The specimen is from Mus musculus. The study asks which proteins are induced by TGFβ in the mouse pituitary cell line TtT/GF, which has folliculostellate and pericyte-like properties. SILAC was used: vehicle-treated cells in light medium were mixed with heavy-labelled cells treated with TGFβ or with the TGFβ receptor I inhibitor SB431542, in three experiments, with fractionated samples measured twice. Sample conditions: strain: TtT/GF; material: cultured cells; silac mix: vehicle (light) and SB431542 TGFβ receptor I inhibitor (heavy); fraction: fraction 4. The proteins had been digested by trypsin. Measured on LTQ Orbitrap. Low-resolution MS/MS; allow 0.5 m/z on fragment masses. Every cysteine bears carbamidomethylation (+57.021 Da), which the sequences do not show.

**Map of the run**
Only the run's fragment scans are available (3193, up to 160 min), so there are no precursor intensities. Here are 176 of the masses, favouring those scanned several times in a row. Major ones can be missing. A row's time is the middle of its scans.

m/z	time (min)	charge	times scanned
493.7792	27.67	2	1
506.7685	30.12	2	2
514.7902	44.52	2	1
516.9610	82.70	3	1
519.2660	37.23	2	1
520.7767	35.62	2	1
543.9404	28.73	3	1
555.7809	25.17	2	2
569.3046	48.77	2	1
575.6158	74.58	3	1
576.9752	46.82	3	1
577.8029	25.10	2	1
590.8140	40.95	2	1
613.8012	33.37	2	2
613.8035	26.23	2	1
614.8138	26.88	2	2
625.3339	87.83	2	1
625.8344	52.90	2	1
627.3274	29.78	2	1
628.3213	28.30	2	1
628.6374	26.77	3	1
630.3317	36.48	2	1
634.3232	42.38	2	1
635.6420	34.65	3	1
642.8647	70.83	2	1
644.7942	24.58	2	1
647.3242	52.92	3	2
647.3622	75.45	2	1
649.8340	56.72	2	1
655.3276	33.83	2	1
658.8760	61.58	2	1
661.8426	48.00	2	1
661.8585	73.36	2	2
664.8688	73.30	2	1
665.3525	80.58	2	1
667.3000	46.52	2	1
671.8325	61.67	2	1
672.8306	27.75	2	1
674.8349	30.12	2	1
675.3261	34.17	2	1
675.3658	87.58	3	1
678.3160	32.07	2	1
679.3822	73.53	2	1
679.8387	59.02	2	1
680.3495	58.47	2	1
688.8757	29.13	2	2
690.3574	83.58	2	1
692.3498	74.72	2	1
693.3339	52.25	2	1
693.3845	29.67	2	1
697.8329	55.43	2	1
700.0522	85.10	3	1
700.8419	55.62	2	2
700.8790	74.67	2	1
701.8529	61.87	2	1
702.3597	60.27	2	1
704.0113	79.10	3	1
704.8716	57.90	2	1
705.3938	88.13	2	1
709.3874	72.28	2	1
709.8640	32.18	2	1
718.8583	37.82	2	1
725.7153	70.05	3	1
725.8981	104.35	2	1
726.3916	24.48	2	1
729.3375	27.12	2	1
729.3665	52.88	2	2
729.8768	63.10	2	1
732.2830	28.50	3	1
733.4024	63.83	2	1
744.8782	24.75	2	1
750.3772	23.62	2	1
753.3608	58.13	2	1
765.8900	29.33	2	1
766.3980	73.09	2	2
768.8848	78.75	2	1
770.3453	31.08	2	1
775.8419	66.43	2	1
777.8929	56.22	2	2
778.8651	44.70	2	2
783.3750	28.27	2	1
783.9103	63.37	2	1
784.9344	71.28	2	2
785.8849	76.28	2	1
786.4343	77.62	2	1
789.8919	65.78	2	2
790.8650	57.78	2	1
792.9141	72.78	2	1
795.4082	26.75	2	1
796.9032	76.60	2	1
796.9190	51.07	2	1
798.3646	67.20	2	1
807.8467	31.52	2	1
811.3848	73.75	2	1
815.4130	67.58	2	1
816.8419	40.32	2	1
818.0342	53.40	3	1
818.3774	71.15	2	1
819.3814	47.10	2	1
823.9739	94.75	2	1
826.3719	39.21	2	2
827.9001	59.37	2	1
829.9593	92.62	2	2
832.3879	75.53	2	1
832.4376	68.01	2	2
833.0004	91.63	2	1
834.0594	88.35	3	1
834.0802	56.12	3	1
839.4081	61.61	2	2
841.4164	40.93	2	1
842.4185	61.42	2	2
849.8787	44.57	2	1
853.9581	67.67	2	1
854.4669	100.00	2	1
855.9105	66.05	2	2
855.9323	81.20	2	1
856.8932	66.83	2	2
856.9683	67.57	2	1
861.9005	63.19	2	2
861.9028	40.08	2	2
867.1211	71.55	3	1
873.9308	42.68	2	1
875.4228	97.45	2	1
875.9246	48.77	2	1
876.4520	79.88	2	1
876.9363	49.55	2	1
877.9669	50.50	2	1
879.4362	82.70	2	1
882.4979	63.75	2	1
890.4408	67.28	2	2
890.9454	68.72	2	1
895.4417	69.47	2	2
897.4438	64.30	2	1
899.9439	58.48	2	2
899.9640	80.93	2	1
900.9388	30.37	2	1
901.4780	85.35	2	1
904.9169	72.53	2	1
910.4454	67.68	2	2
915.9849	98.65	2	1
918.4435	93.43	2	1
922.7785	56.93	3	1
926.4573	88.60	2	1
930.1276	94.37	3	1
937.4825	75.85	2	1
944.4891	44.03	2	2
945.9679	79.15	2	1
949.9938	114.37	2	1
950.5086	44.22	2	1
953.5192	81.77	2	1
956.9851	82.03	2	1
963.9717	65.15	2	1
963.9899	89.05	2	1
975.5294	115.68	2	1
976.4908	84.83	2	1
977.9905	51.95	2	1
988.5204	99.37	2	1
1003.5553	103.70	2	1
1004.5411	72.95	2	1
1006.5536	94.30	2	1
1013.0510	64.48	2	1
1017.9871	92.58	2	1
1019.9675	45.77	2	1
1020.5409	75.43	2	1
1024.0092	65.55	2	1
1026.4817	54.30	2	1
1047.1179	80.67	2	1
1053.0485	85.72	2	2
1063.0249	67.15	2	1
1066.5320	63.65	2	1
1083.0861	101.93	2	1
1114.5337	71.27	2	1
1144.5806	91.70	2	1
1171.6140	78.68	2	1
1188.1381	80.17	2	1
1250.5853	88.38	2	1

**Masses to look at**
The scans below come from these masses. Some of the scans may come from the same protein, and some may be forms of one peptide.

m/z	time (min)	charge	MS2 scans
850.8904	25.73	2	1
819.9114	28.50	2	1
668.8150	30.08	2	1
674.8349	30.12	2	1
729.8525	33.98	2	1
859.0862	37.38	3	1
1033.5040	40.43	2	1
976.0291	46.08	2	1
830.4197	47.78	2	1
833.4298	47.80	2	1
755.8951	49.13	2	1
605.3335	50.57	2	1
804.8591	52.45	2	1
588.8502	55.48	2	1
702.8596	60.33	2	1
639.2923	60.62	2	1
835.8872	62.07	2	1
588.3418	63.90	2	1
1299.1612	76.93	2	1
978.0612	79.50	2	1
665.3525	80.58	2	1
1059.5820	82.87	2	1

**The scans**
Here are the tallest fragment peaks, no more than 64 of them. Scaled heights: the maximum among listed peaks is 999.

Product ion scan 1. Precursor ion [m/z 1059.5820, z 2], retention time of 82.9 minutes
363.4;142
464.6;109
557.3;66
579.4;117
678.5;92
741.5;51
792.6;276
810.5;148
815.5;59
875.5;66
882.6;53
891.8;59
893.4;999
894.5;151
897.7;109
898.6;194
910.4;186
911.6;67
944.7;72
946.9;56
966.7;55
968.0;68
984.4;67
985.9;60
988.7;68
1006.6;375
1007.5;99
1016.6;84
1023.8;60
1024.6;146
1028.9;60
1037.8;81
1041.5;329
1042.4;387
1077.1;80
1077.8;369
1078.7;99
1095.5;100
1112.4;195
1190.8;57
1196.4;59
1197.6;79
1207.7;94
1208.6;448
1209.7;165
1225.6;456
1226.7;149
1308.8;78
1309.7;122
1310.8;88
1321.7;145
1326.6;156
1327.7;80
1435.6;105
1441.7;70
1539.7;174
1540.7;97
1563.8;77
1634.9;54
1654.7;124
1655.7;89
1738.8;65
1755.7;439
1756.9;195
Peak identities: y3 +PLK[Label:13C(6)] 363.4, y4 +T 464.6, y5 +D 579.4, y6 +V 678.5, y7 +N 792.6, y8 +T 893.4, y9 +L 1006.6, y10 +A 1077.8, y11 +M 1208.6, y12 +L 1321.7, y13 +N 1435.6, y14 +Q 1563.8, y15 +A 1634.9, b8 910.4, b9 +M 1041.5, b10 +A 1112.4, b11 +L 1225.6, b12 +T 1326.6, b14 +NV 1539.7, b15 +D 1654.7, b16 +T 1755.7, y8-H2O 875.5, b10-NH3 1095.5, b11-H2O 1207.7, b12-H2O 1308.8, b12-NH3 1309.7, b16-NH3 1738.8, a11 1197.6, y8 13C 894.5, y9 13C 1007.5, y10 13C 1078.7, y11 13C 1209.7, b11 13C 1226.7, b12-NH3 13C 1310.8, b12 13C 1327.7, b14 13C 1540.7, b15 13C 1655.7, b16 13C 1756.9
Candidates, best first:
1) ILQEAQNLMALTNVDTPLK[Label:13C(6)], probability 0.99

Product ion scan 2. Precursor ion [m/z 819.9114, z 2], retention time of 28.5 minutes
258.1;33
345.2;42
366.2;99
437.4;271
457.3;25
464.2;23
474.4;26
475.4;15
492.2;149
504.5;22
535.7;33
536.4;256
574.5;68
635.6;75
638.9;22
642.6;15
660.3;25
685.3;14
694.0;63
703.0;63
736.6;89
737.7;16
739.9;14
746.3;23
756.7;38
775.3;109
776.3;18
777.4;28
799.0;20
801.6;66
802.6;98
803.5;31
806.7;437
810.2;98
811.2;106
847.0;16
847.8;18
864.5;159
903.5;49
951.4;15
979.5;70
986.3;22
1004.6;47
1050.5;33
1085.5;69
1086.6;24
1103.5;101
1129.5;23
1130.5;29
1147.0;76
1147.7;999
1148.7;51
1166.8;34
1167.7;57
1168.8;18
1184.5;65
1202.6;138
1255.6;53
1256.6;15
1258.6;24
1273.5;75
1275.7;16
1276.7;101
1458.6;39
Peak identities: y3 +GQR[Label:13C(6)] 366.2, y4 +A 437.4, y5 +V 536.4, y7 +TV 736.6, y8 +Q 864.5, y9 +D 979.5, y10 +A 1050.5, y11 +P 1147.7, y11 2+ 574.5, y12 +E 1276.7, y12 2+ 638.9, y13 2+ +Q 703.0, b4 492.2, b6 +PA 660.3, b7 +D 775.3, b8 +Q 903.5, b9 +T 1004.6, b10 +V 1103.5, b11 +V 1202.6, b12 +A 1273.5, b14 +GQ 1458.6, y12-H2O 1258.6, b3-H2O 345.2, b10-H2O 1085.5, b12-H2O 1255.6, a4 464.2, precursor-H2O 2+ 811.2, y7 13C 737.7, b7 13C 776.3, y11 13C 1148.7
Candidates, best first:
1) FSQEPADQTVVAGQR[Label:13C(6)], probability 0.99

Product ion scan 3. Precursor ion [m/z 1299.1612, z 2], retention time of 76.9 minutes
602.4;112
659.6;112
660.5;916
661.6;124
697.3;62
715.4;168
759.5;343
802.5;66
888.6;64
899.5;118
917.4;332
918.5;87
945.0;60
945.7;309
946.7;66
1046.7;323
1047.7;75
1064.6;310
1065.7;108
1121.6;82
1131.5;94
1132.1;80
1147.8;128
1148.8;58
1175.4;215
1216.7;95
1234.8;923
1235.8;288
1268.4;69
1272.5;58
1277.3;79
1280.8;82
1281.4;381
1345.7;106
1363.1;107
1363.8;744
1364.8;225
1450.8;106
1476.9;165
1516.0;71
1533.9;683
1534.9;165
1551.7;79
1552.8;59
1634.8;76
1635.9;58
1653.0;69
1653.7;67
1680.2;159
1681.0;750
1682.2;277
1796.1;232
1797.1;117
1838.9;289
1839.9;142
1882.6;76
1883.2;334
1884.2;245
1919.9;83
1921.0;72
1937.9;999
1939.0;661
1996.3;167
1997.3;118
Peak identities: y6 660.5, y7 +V 759.5, y8 +E 888.6, y9 +G 945.7, y10 +T 1046.7, y11 +T 1147.8, y12 +S 1234.8, y13 +E 1363.8, y14 +L 1476.9, y15 +G 1533.9, y16 +F 1681.0, y17 +D 1796.1, y18 +S 1883.2, y19 +L 1996.3, y22 2+ +SHE 1175.4, b5 602.4, b6 +L 715.4, b7 +S 802.5, b8 +D 917.4, b9 +F 1064.6, b10 +G 1121.6, b13 +LES 1450.8, b14 +T 1551.7, b15 +T 1653.0, b17 +GE 1838.9, b18 +V 1937.9, y15-H2O 1516.0, b6-H2O 697.3, b8-H2O 899.5, b11-H2O 1216.7, b12-H2O 1345.7, b15-H2O 1634.8, b18-H2O 1919.9, y6 13C 661.6, b8 13C 918.5, y9 13C 946.7, y10 13C 1047.7, b9 13C 1065.7, y11 13C 1148.8, y12 13C 1235.8, y13 13C 1364.8, y15 13C 1534.9, b14 13C 1552.8, b15-H2O 13C 1635.9, y16 13C 1682.2, y17 13C 1797.1, b17 13C 1839.9, y18 13C 1884.2, b18-H2O 13C 1921.0, b18 13C 1939.0, y19 13C 1997.3
Candidates, best first:
1) TFSHELSDFGLESTTGEVPVVAIR[Label:13C(6)], probability 0.99

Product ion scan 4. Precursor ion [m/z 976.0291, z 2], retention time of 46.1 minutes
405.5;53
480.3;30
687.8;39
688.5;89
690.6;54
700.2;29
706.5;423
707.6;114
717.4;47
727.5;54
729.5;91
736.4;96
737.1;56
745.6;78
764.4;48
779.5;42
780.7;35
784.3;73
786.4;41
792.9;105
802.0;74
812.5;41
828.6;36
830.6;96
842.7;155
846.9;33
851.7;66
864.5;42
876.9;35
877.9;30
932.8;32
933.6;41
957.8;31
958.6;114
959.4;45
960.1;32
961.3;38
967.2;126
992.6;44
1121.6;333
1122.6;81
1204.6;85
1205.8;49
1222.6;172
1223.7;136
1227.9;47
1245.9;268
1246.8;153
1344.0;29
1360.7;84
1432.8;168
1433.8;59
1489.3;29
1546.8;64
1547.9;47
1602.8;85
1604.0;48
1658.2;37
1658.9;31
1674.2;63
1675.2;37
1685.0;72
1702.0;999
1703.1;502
Peak identities: y7 729.5, y8 +T 830.6, y9 2+ +E 480.3, y12 +SAQ 1245.9, y13 +D 1360.7, y15 +GE 1546.8, b3 +R[Label:13C(6)]LE 405.5, b6 +GED 706.5, b8 +SA 864.5, b9 +Q 992.6, b10 +E 1121.6, b11 +T 1222.6, b13 +PI 1432.8, b15 +GL 1602.8, b16 +V 1702.0, y8-H2O 812.5, y16-NH3 1658.9, b6-H2O 688.5, b11-H2O 1204.6, b16-NH3 1685.0, y14-H2O 2+ or b14-H2O 2+ 736.4, precursor-H2O 2+ 967.2, b6 13C 707.6, b10 13C 1122.6, b11-H2O 13C 1205.8, b11 13C 1223.7, y12 13C 1246.8, b13 13C 1433.8, y15 13C 1547.9, b15 13C 1604.0, b16 13C 1703.1
Candidates, best first:
1) R[Label:13C(6)]LEGEDSAQETPIGLVPK[Label:13C(6)], probability 0.99

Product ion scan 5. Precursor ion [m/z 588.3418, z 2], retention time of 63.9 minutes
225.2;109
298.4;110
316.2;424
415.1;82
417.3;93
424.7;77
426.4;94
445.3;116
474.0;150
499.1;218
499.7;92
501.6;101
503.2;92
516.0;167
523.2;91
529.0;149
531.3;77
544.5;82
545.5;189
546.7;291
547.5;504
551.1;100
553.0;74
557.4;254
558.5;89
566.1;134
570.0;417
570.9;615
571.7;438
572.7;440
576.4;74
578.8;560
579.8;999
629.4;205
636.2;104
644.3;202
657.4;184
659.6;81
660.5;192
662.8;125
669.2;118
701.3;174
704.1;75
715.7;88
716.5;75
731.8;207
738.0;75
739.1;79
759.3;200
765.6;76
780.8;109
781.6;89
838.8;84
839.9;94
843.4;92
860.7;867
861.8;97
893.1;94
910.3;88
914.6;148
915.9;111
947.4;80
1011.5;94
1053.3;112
Peak identities: y5 547.5, y6 +I 660.5, y8 +EA 860.7, b2 +WE 316.2, b3 +E 445.3, b5 +AI 629.4, a3 417.3, precursor-H2O 2+ 579.8, y8 13C 861.8
Candidates, best first:
1) WEEAIPLALK[Label:13C(6)], probability 0.99

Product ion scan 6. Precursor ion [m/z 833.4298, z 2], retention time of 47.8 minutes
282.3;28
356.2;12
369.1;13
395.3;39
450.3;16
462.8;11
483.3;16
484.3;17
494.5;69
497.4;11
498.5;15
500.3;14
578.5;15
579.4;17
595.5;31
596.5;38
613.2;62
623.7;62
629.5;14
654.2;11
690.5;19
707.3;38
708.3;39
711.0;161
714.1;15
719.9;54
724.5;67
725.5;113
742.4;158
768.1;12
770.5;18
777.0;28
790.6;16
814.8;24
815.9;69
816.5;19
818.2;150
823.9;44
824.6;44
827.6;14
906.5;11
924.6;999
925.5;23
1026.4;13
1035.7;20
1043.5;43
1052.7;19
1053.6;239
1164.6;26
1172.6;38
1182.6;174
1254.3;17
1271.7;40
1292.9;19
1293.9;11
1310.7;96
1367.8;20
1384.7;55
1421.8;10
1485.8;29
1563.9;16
Peak identities: y2 +TR[Label:13C(6)] 282.3, y3 +I 395.3, y4 +V 494.5, y6 +FE 770.5, y8 +PG 924.6, y9 +E 1053.6, y10 +E 1182.6, y11 +Q 1310.7, y12 2+ +Q 719.9, y13 2+ +N 777.0, b6 742.4, b9 +PGF 1043.5, b10 +E 1172.6, b11 +V 1271.7, b12 +I 1384.7, b13 +T 1485.8, y10-H2O 1164.6, y12-H2O 2+ 711.0, b5-H2O 595.5, b5-NH3 596.5, b6-H2O 724.5, b6-NH3 725.5, precursor-H2O 2+ 824.6, y8 13C 925.5
Candidates, best first:
1) INQQEEPGFEVITR[Label:13C(6)], probability 0.99

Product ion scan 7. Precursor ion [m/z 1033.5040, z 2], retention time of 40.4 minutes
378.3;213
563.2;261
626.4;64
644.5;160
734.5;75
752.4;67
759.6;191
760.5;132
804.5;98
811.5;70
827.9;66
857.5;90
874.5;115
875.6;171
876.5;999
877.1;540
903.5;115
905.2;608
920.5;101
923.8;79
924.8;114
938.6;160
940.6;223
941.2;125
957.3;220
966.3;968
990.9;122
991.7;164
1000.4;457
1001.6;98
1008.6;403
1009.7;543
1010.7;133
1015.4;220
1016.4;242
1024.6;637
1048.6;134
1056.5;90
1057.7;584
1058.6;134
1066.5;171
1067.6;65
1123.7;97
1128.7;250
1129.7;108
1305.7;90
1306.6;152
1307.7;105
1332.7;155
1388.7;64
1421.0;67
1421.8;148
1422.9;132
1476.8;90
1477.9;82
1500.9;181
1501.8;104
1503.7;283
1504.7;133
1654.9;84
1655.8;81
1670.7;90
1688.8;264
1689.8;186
Peak identities: y4 378.3, y6 +GQ 563.2, y10 903.5, y11 +P 1000.4, y12 +G 1057.7, y13 +A 1128.7, y15 +GF 1332.7, y17 +PA 1500.9, y19 +PG 1654.9, y19 2+ 827.9, y20 2+ +P 876.5, y21 2+ +G 905.2, y22 2+ +A 940.6, b9 734.5, b11 +GF 938.6, b12 +A 1009.7, b13 +G 1066.5, b17 1388.7, b18 +D 1503.7, b20 +GQ 1688.8, b11-H2O 920.5, b12-H2O 991.7, b13-H2O 1048.6, b20-H2O 1670.7, precursor-H2O 2+ 1024.6, y11 13C 1001.6, b12 13C 1010.7, y12 13C 1058.6, b13 13C 1067.6, y13 13C 1129.7, y17 13C 1501.8, b18 13C 1504.7, y19 13C 1655.8, b20 13C 1689.8
Candidates, best first:
1) GEAGPPGPAGFAGPPGADGQPGAK[Label:13C(6)], probability 0.99

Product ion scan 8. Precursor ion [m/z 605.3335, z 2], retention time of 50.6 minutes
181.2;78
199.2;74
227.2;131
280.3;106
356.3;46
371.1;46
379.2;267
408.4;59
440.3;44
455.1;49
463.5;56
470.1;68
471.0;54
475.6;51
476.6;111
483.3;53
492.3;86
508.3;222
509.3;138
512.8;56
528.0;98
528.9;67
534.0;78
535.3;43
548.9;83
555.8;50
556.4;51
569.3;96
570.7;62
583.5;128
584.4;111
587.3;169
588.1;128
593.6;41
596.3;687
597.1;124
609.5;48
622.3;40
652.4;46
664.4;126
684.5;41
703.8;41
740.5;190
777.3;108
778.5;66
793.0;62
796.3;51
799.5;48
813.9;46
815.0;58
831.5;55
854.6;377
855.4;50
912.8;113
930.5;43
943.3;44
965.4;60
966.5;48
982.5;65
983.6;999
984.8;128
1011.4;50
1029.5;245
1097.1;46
Peak identities: y1 +R[Label:13C(6)] 181.2, y2 +V 280.3, y3 +V 379.2, y4 +E 508.3, y5 +T 609.5, y6 +M 740.5, y7 +N 854.6, y8 +E 983.6, y8 2+ 492.3, y9 2+ +L 548.9, b2 +LL 227.2, b3 +E 356.3, b7 831.5, b8 +V 930.5, b9 +V 1029.5, b5-H2O 583.5, b6-H2O 684.5, b9-H2O 1011.4, a2 199.2, precursor-H2O 2+ 596.3, y7 13C 855.4, y8 13C 984.8
Candidates, best first:
1) LLENMTEVVR[Label:13C(6)], probability 0.99

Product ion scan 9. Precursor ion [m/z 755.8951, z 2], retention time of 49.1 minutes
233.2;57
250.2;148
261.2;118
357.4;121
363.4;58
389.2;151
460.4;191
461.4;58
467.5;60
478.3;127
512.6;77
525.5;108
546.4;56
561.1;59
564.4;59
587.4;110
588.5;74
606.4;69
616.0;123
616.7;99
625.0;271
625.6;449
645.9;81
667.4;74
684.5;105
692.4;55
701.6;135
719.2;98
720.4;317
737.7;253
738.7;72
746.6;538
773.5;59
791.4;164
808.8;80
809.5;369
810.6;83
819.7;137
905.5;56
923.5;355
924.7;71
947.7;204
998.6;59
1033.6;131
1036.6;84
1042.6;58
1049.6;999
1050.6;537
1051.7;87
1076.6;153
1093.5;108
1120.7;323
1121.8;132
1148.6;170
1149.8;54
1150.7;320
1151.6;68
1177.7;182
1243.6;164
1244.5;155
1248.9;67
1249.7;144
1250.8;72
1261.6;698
Peak identities: y2 +PK[Label:13C(6)] 250.2, y3 +L 363.4, y4 +D 478.3, y5 +Q 606.4, y6 +N 720.4, y7 +V 819.7, y9 +EQ 1076.6, y10 +T 1177.7, y11 2+ +L 645.9, b5 564.4, b6 +Q 692.4, b7 +V 791.4, b8 +N 905.5, b9 +Q 1033.6, b10 +D 1148.6, b11 +L 1261.6, y2-NH3 233.2, y4-H2O 460.4, b5-H2O 546.4, b7-H2O 773.5, b11-H2O 1243.6, precursor-H2O 2+ 746.6, y4-H2O 13C 461.4, b10 13C 1149.8, b11-H2O 13C 1244.5
Candidates, best first:
1) GYLTEQVNQDLPK[Label:13C(6)], probability 0.99

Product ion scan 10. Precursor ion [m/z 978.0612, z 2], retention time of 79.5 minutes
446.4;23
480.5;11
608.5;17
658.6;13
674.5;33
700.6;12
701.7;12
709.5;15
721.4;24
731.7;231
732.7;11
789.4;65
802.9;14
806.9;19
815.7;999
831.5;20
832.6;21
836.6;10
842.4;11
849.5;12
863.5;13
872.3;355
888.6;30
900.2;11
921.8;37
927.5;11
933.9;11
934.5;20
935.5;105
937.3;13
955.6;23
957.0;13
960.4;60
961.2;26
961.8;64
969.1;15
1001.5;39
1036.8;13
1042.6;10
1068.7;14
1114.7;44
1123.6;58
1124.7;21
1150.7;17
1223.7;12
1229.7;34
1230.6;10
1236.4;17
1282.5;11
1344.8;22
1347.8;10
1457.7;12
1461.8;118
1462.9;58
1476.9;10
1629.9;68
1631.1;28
Peak identities: y6 721.4, y10 1123.6, y13 +PQI 1461.8, y13 2+ 731.7, y15 +PA 1629.9, y15 2+ 815.7, y16 2+ +L 872.3, b8 832.6, y10 13C 1124.7, y13 13C 1462.9, y15 13C 1631.1
Candidates, best first:
1) LVLPAPQISDAELQEVVK[Label:13C(6)], probability 0.99

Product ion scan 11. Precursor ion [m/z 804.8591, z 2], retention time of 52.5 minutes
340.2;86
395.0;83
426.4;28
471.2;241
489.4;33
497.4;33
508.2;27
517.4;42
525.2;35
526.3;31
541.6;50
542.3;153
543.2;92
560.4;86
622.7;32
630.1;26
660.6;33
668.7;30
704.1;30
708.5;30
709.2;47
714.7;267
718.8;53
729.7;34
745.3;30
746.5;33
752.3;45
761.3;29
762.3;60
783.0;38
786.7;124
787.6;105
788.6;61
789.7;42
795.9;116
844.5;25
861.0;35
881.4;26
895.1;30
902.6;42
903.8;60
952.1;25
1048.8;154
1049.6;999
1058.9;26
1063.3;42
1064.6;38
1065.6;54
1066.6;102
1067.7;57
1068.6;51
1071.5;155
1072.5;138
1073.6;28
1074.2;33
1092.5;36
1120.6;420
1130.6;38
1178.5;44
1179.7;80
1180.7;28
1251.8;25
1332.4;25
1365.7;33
Peak identities: y3 +LCK[Label:13C(6)] 426.4, y4 +A 497.4, y8 1049.6, y9 +A 1120.6, y10 +M 1251.8, y11 +N 1365.7, b4 489.4, b5 +A 560.4, b3-H2O 340.2, b4-H2O 471.2, b5-H2O 542.3, precursor-H2O 2+ 795.9
Candidates, best first:
1) ENNMAPYYEALCK[Label:13C(6)], probability 0.99

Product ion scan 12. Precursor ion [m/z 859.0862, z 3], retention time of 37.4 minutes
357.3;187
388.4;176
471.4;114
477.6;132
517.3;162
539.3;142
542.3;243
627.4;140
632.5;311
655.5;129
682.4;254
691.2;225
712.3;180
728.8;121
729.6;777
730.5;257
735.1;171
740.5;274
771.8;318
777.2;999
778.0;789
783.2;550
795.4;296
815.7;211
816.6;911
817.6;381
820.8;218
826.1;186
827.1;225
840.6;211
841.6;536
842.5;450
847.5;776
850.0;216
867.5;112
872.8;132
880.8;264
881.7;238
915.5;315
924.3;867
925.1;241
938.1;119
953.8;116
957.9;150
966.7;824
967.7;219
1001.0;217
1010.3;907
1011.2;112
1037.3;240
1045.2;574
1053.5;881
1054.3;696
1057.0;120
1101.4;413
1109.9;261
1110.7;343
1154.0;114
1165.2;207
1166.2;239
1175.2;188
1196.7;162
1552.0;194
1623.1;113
Peak identities: y5 632.5, y6 +P 729.6, y7 +S 816.6, y8 +H 953.8, y8 2+ 477.6, y12 2+ 691.2, y16 2+ 938.1, y17 2+ +G 966.7, y18 2+ +S 1010.3, y19 2+ +S 1053.5, y21 3+ +QL 783.2, b3 +VEQ 357.3, b12 2+ 655.5, b14 +LE 1552.0, b16 2+ +AH 880.8, b17 2+ +S 924.3, b19 2+ +PE 1037.3, b20 2+ +Q 1101.4, y21-H2O 2+ 1165.2, b6-NH3 627.4, b5-H2O or y14-H2O 3+ 539.3, y6 13C 730.5, y7 13C 817.6
Candidates, best first:
1) VEQLSSGLEHDNLEAHSPEQPPR[Label:13C(6)], probability 0.99

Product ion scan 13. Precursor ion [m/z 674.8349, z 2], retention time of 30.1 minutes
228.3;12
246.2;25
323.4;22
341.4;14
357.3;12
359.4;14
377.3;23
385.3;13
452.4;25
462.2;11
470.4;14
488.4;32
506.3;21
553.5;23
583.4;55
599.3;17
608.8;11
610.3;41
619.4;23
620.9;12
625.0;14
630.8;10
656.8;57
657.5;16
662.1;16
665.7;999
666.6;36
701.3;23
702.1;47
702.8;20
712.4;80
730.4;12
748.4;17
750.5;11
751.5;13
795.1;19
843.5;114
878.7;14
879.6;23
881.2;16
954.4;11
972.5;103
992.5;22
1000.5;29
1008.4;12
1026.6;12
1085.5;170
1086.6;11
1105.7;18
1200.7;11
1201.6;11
Peak identities: y3 +AAR[Label:13C(6)] 323.4, y4 +E 452.4, y5 +M 583.4, y6 +E 712.4, y7 +M 843.5, y8 +E 972.5, y9 +L 1085.5, y10 2+ +K[Label:13C(6)] 610.3, b3 +EK[Label:13C(6)]L 377.3, b4 +E 506.3, b2-H2O 246.2, b4-H2O 488.4, b5-H2O 619.4, b7-H2O 879.6, precursor-H2O 2+ 665.7, y9 13C 1086.6
Candidates, best first:
1) EK[Label:13C(6)]LEMEMEAAR[Label:13C(6)], probability 0.99

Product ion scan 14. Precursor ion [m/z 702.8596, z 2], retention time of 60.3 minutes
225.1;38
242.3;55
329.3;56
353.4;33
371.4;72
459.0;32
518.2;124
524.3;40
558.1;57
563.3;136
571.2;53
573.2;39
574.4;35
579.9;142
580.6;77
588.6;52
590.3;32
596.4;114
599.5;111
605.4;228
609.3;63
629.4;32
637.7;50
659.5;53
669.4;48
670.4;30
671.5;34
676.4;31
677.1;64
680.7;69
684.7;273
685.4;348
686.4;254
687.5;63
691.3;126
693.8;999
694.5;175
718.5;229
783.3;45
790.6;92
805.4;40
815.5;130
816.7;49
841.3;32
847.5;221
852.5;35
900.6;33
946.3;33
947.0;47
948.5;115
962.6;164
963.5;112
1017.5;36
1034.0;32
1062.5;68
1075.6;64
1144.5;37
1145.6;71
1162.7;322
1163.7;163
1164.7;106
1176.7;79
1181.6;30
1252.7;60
Peak identities: y3 +FAK[Label:13C(6)] 371.4, y4 +F 518.2, y5 +S 605.4, y6 +L 718.5, y7 +E 847.5, y8 +T 948.5, y10 +NN 1176.7, b10 1181.6, b11 +A 1252.7, y3-H2O 353.4, y10-H2O 2+ 579.9, b6-H2O 669.4, b7-NH3 783.3, b9-NH3 1017.5, precursor-H2O 2+ 693.8
Candidates, best first:
1) LDNNTELSFFAK[Label:13C(6)], probability 0.99

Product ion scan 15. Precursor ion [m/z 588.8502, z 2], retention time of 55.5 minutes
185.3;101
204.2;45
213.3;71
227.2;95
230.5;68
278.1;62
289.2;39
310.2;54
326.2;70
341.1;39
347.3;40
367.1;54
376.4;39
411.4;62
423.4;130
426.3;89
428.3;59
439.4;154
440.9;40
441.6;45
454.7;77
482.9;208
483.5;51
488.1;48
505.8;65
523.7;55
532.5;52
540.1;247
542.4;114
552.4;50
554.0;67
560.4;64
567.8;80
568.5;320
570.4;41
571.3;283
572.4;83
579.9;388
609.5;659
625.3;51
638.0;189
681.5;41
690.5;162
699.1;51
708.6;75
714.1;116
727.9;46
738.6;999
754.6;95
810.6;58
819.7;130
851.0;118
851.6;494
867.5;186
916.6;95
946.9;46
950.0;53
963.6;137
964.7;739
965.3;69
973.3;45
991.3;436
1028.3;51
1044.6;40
Peak identities: y2 +ER[Label:13C(6)] 310.2, y3 +L 423.4, y4 +E 552.4, y5 +G 609.5, y6 +E 738.6, y7 +L 851.6, y7 2+ 426.3, y8 +I 964.7, y8 2+ 482.9, y9 2+ +V 532.5, b2 +LV 213.3, b3 +I 326.2, b4 +L 439.4, b5 +E 568.5, b6 +G 625.3, b7 +E 754.6, b8 +L 867.5, a2 185.3, a4 411.4, precursor-H2O 2+ 579.9
Candidates, best first:
1) LVILEGELER[Label:13C(6)], probability 0.99

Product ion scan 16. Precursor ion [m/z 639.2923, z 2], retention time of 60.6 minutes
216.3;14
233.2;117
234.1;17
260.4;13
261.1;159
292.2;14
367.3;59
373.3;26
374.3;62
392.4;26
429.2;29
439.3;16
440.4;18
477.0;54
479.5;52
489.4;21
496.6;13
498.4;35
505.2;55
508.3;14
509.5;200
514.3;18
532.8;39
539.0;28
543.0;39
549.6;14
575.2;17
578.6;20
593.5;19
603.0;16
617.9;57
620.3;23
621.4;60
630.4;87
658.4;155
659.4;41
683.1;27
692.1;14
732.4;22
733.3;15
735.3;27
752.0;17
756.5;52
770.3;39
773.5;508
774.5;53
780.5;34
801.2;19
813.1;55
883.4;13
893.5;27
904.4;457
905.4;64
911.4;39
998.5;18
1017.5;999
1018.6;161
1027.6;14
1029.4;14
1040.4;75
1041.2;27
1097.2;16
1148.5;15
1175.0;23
Peak identities: y3 +EGR[Label:13C(6)] 367.3, y4 +M 498.4, y5 +C 658.4, y6 +D 773.5, y7 +M 904.4, y8 +L 1017.5, y8 2+ 509.5, b2 +FI 261.1, b3 +L 374.3, b4 +M 505.2, b5 +D 620.3, b6 +C 780.5, b7 +M 911.4, b8 +E 1040.4, b7-H2O 893.5, a2 233.2, precursor-H2O 2+ 630.4, y5 13C 659.4, y6 13C 774.5, y7 13C 905.4, y8 13C 1018.6
Candidates, best first:
1) FILMDCMEGR[Label:13C(6)], probability 0.99

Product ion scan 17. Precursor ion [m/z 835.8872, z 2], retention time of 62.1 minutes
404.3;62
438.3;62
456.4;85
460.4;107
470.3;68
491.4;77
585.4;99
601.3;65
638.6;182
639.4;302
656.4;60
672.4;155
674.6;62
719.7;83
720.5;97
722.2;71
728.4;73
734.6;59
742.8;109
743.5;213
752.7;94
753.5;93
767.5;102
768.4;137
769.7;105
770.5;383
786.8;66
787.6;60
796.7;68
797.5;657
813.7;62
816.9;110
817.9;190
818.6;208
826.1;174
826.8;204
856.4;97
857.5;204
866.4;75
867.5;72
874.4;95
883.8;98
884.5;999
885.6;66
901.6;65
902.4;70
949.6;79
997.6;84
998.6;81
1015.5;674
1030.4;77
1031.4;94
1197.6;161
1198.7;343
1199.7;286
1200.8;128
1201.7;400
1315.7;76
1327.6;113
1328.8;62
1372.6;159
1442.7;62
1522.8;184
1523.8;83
Peak identities: y3 +FQR[Label:13C(6)] 456.4, y4 +E 585.4, y6 +PD 797.5, y7 +S 884.5, y8 +M 1015.5, y9 +W 1201.7, y9 2+ 601.3, y10 +N 1315.7, y11 +G 1372.6, y12 2+ +L 743.5, b5 470.3, b6 +W 656.4, b8 +MS 874.4, y3-H2O 438.3, y7-H2O 866.4, b6-NH3 639.4, b7-NH3 770.5, b8-H2O 856.4, b8-NH3 857.5, b11-H2O 1197.6, precursor-H2O 2+ 826.8, y7 13C 885.6
Candidates, best first:
1) GQLGNWMSPDEFQR[Label:13C(6)], probability 0.99

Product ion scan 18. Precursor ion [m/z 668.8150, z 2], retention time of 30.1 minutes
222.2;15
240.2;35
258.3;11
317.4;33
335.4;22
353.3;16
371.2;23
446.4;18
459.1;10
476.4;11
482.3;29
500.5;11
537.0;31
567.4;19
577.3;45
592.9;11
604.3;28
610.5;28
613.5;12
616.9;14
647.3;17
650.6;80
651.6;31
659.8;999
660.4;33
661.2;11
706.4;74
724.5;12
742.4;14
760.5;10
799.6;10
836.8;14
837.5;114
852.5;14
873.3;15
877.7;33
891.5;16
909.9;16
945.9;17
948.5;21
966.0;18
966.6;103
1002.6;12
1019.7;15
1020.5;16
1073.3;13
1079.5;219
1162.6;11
Peak identities: y3 +AAR 317.4, y5 +ME 577.3, y6 +E 706.4, y7 +M 837.5, y8 +E 966.6, y9 +L 1079.5, y10 2+ +K 604.3, b3 +EKL 371.2, y8-H2O 948.5, b2-H2O 240.2, b4-H2O 482.3, precursor-H2O 2+ 659.8
Candidates, best first:
1) EKLEMEMEAAR, probability 0.99

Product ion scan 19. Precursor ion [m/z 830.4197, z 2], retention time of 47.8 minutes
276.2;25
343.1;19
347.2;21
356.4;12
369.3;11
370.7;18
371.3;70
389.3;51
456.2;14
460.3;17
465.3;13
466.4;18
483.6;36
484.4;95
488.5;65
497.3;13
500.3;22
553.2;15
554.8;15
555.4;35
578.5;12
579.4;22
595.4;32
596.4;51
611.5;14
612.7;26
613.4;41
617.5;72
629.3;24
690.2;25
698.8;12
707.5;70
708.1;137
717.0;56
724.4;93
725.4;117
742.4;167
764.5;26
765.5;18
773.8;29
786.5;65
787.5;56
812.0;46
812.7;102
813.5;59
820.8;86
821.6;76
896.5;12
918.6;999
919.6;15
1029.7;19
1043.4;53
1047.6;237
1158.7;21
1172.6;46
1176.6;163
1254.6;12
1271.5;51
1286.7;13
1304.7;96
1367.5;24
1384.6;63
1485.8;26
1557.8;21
Against scan 6, this peptide measures about 6.02 Da lighter. The peaks in common include that scan's b6, b9, b10, b11, b12 and b13. Moved by the same mass: scan 6's y2 to 276.2, y3 to 389.3, y4 to 488.5, y6 to 764.5, y8 to 918.6.
Peak identities: y2 +TR 276.2, y3 +I 389.3, y4 +V 488.5, y5 +E 617.5, y6 +F 764.5, y8 +PG 918.6, y9 +E 1047.6, y10 +E 1176.6, y11 +Q 1304.7, y12 2+ +Q 717.0, b4 484.4, b5 +E 613.4, b6 +E 742.4, b8 +PG 896.5, b9 +F 1043.4, b10 +E 1172.6, b11 +V 1271.5, b12 +I 1384.6, b13 +T 1485.8, y3-H2O 371.3, y10-H2O 1158.7, y12-H2O 2+ 708.1, b5-H2O 595.4, b5-NH3 596.4, b6-H2O 724.4, b6-NH3 725.4, y8 13C 919.6
Candidates, best first:
1) INQQEEPGFEVITR, probability 0.99

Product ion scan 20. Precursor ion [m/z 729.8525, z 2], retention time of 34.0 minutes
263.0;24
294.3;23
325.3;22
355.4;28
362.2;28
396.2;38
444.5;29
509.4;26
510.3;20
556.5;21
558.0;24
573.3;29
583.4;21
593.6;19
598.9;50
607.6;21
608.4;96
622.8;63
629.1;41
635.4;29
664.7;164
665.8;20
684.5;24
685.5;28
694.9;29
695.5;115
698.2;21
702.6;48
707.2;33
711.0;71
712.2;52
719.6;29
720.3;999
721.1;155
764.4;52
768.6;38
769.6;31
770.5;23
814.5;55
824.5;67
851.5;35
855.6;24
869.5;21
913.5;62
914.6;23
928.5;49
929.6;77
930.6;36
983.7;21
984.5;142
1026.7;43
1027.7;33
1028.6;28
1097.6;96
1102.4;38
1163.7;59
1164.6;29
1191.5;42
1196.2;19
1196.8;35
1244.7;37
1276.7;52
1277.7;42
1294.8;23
Peak identities: y5 608.4, y6 +S 695.5, y7 +E 824.5, y8 +C 984.5, y9 +L 1097.6, b3 +YVV 362.2, b5 +LC 635.4, b6 +E 764.4, b7 +S 851.5, b10 +PQD 1191.5, a10 1163.7
Candidates, best first:
1) YVVLCESPQDSR[Label:13C(6)], probability 0.99

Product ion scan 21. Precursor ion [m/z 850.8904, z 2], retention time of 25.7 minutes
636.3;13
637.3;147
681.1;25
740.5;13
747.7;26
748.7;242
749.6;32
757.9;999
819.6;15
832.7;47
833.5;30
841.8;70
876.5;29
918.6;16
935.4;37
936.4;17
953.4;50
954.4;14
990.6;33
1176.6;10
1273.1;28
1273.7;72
Peak identities: y8 819.6, y9 +G 876.5, y10 +N 990.6, y13 +PGE 1273.7, y13 2+ 637.3, y14 2+ +S 681.1, y16 2+ +PG 757.9, b11 953.4, b11-H2O 935.4, y7 or y16-H2O 2+ 748.7, b11 13C 954.4
Candidates, best first:
1) GEPGSPGENGAPGQMGPR[Label:13C(6)], probability 0.90

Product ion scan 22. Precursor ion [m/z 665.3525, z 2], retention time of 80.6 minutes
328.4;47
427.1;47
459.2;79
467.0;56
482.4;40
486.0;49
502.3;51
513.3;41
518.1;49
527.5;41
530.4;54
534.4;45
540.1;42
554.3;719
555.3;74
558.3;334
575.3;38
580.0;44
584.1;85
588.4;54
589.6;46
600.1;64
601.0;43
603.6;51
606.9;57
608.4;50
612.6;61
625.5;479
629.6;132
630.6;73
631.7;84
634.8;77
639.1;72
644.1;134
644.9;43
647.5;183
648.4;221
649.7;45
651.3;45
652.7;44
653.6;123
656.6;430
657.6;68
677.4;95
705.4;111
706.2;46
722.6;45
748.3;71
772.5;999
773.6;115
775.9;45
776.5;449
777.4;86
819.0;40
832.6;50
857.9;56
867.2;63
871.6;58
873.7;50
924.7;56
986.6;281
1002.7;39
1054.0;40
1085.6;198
Peak identities: y4 554.3, y5 +A 625.5, y6 +F 772.5, y8 +DV 986.6, y9 +V 1085.6, b4 459.2, b5 +V 558.3, b6 +F 705.4, b7 +A 776.5, y5-NH3 608.4, a6 677.4, precursor-H2O 2+ 656.6, y4 13C 555.3, y6 13C 773.6, b7 13C 777.4
Candidates, best first:
1) MLVDVFAPEFR[Label:13C(6)], probability 0.99

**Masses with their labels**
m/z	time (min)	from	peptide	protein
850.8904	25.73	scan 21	GEPGSPGENGAPGQMGPR[Label:13C(6)]	Col1a1
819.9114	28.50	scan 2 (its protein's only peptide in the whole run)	FSQEPADQTVVAGQR[Label:13C(6)]	Kirrel1 (rests on one peptide)
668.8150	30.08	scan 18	EKLEMEMEAAR	Nono
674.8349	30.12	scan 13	EK[Label:13C(6)]LEMEMEAAR[Label:13C(6)]	Nono
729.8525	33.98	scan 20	YVVLCESPQDSR[Label:13C(6)]	Tbc1d15
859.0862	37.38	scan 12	VEQLSSGLEHDNLEAHSPEQPPR[Label:13C(6)]	Pdxdc1 (or a close relative)
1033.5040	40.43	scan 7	GEAGPPGPAGFAGPPGADGQPGAK[Label:13C(6)]	Col1a1
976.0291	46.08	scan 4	R[Label:13C(6)]LEGEDSAQETPIGLVPK[Label:13C(6)]	Pck2
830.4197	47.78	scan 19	INQQEEPGFEVITR	Tbc1d15
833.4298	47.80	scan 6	INQQEEPGFEVITR[Label:13C(6)]	Tbc1d15
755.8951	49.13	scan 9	GYLTEQVNQDLPK[Label:13C(6)]	Pck2
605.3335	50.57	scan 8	LLENMTEVVR[Label:13C(6)]	Pdxdc1 (or a close relative)
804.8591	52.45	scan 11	ENNMAPYYEALCK[Label:13C(6)]	Psmd6
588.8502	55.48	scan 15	LVILEGELER[Label:13C(6)]	a variant or close relative of Tpm1
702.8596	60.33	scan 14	LDNNTELSFFAK[Label:13C(6)]	Idh1
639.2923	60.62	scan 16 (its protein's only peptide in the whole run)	FILMDCMEGR[Label:13C(6)]	Lamtor2 (rests on one peptide)
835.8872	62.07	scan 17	GQLGNWMSPDEFQR[Label:13C(6)]	Pck2
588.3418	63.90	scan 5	WEEAIPLALK[Label:13C(6)]	Lta4h
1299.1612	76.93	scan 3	TFSHELSDFGLESTTGEVPVVAIR[Label:13C(6)]	Pdia3
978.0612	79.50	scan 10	LVLPAPQISDAELQEVVK[Label:13C(6)]	Cdc5l
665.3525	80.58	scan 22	MLVDVFAPEFR[Label:13C(6)]	Washc4
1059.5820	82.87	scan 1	ILQEAQNLMALTNVDTPLK[Label:13C(6)]	Cdc5l

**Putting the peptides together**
- Scans 1 and 10: 2 peptides of Cell division cycle 5-like protein (Cdc5l, Q6A068). These scans cover residues 295-312 and 362-380 of its 802 residues.
- Scans 4, 9 and 17: 3 peptides of Phosphoenolpyruvate carboxykinase [GTP], mitochondrial (Pck2, Q8BH04). These scans cover residues 129-142, 561-578 and 612-624 of its 640 residues.
- Scans 6, 19 and 20: 2 peptides of TBC1 domain family member 15 (Tbc1d15, Q9CXF4). These scans cover residues 180-191 and 272-285 of its 671 residues.
- Scans 7 and 21: 2 peptides of Collagen alpha-1(I) chain (Col1a1, P11087). These scans cover residues 276-293 and 792-815 of its 1453 residues.
- Scans 8 and 12: 2 peptides of Isoform 2 of Pyridoxal-dependent decarboxylase domain-containing protein 1 (Pdxdc1, Q99K01-2). These scans cover residues 605-614 and 732-754 of its 788 residues. Each could also come from a close relative.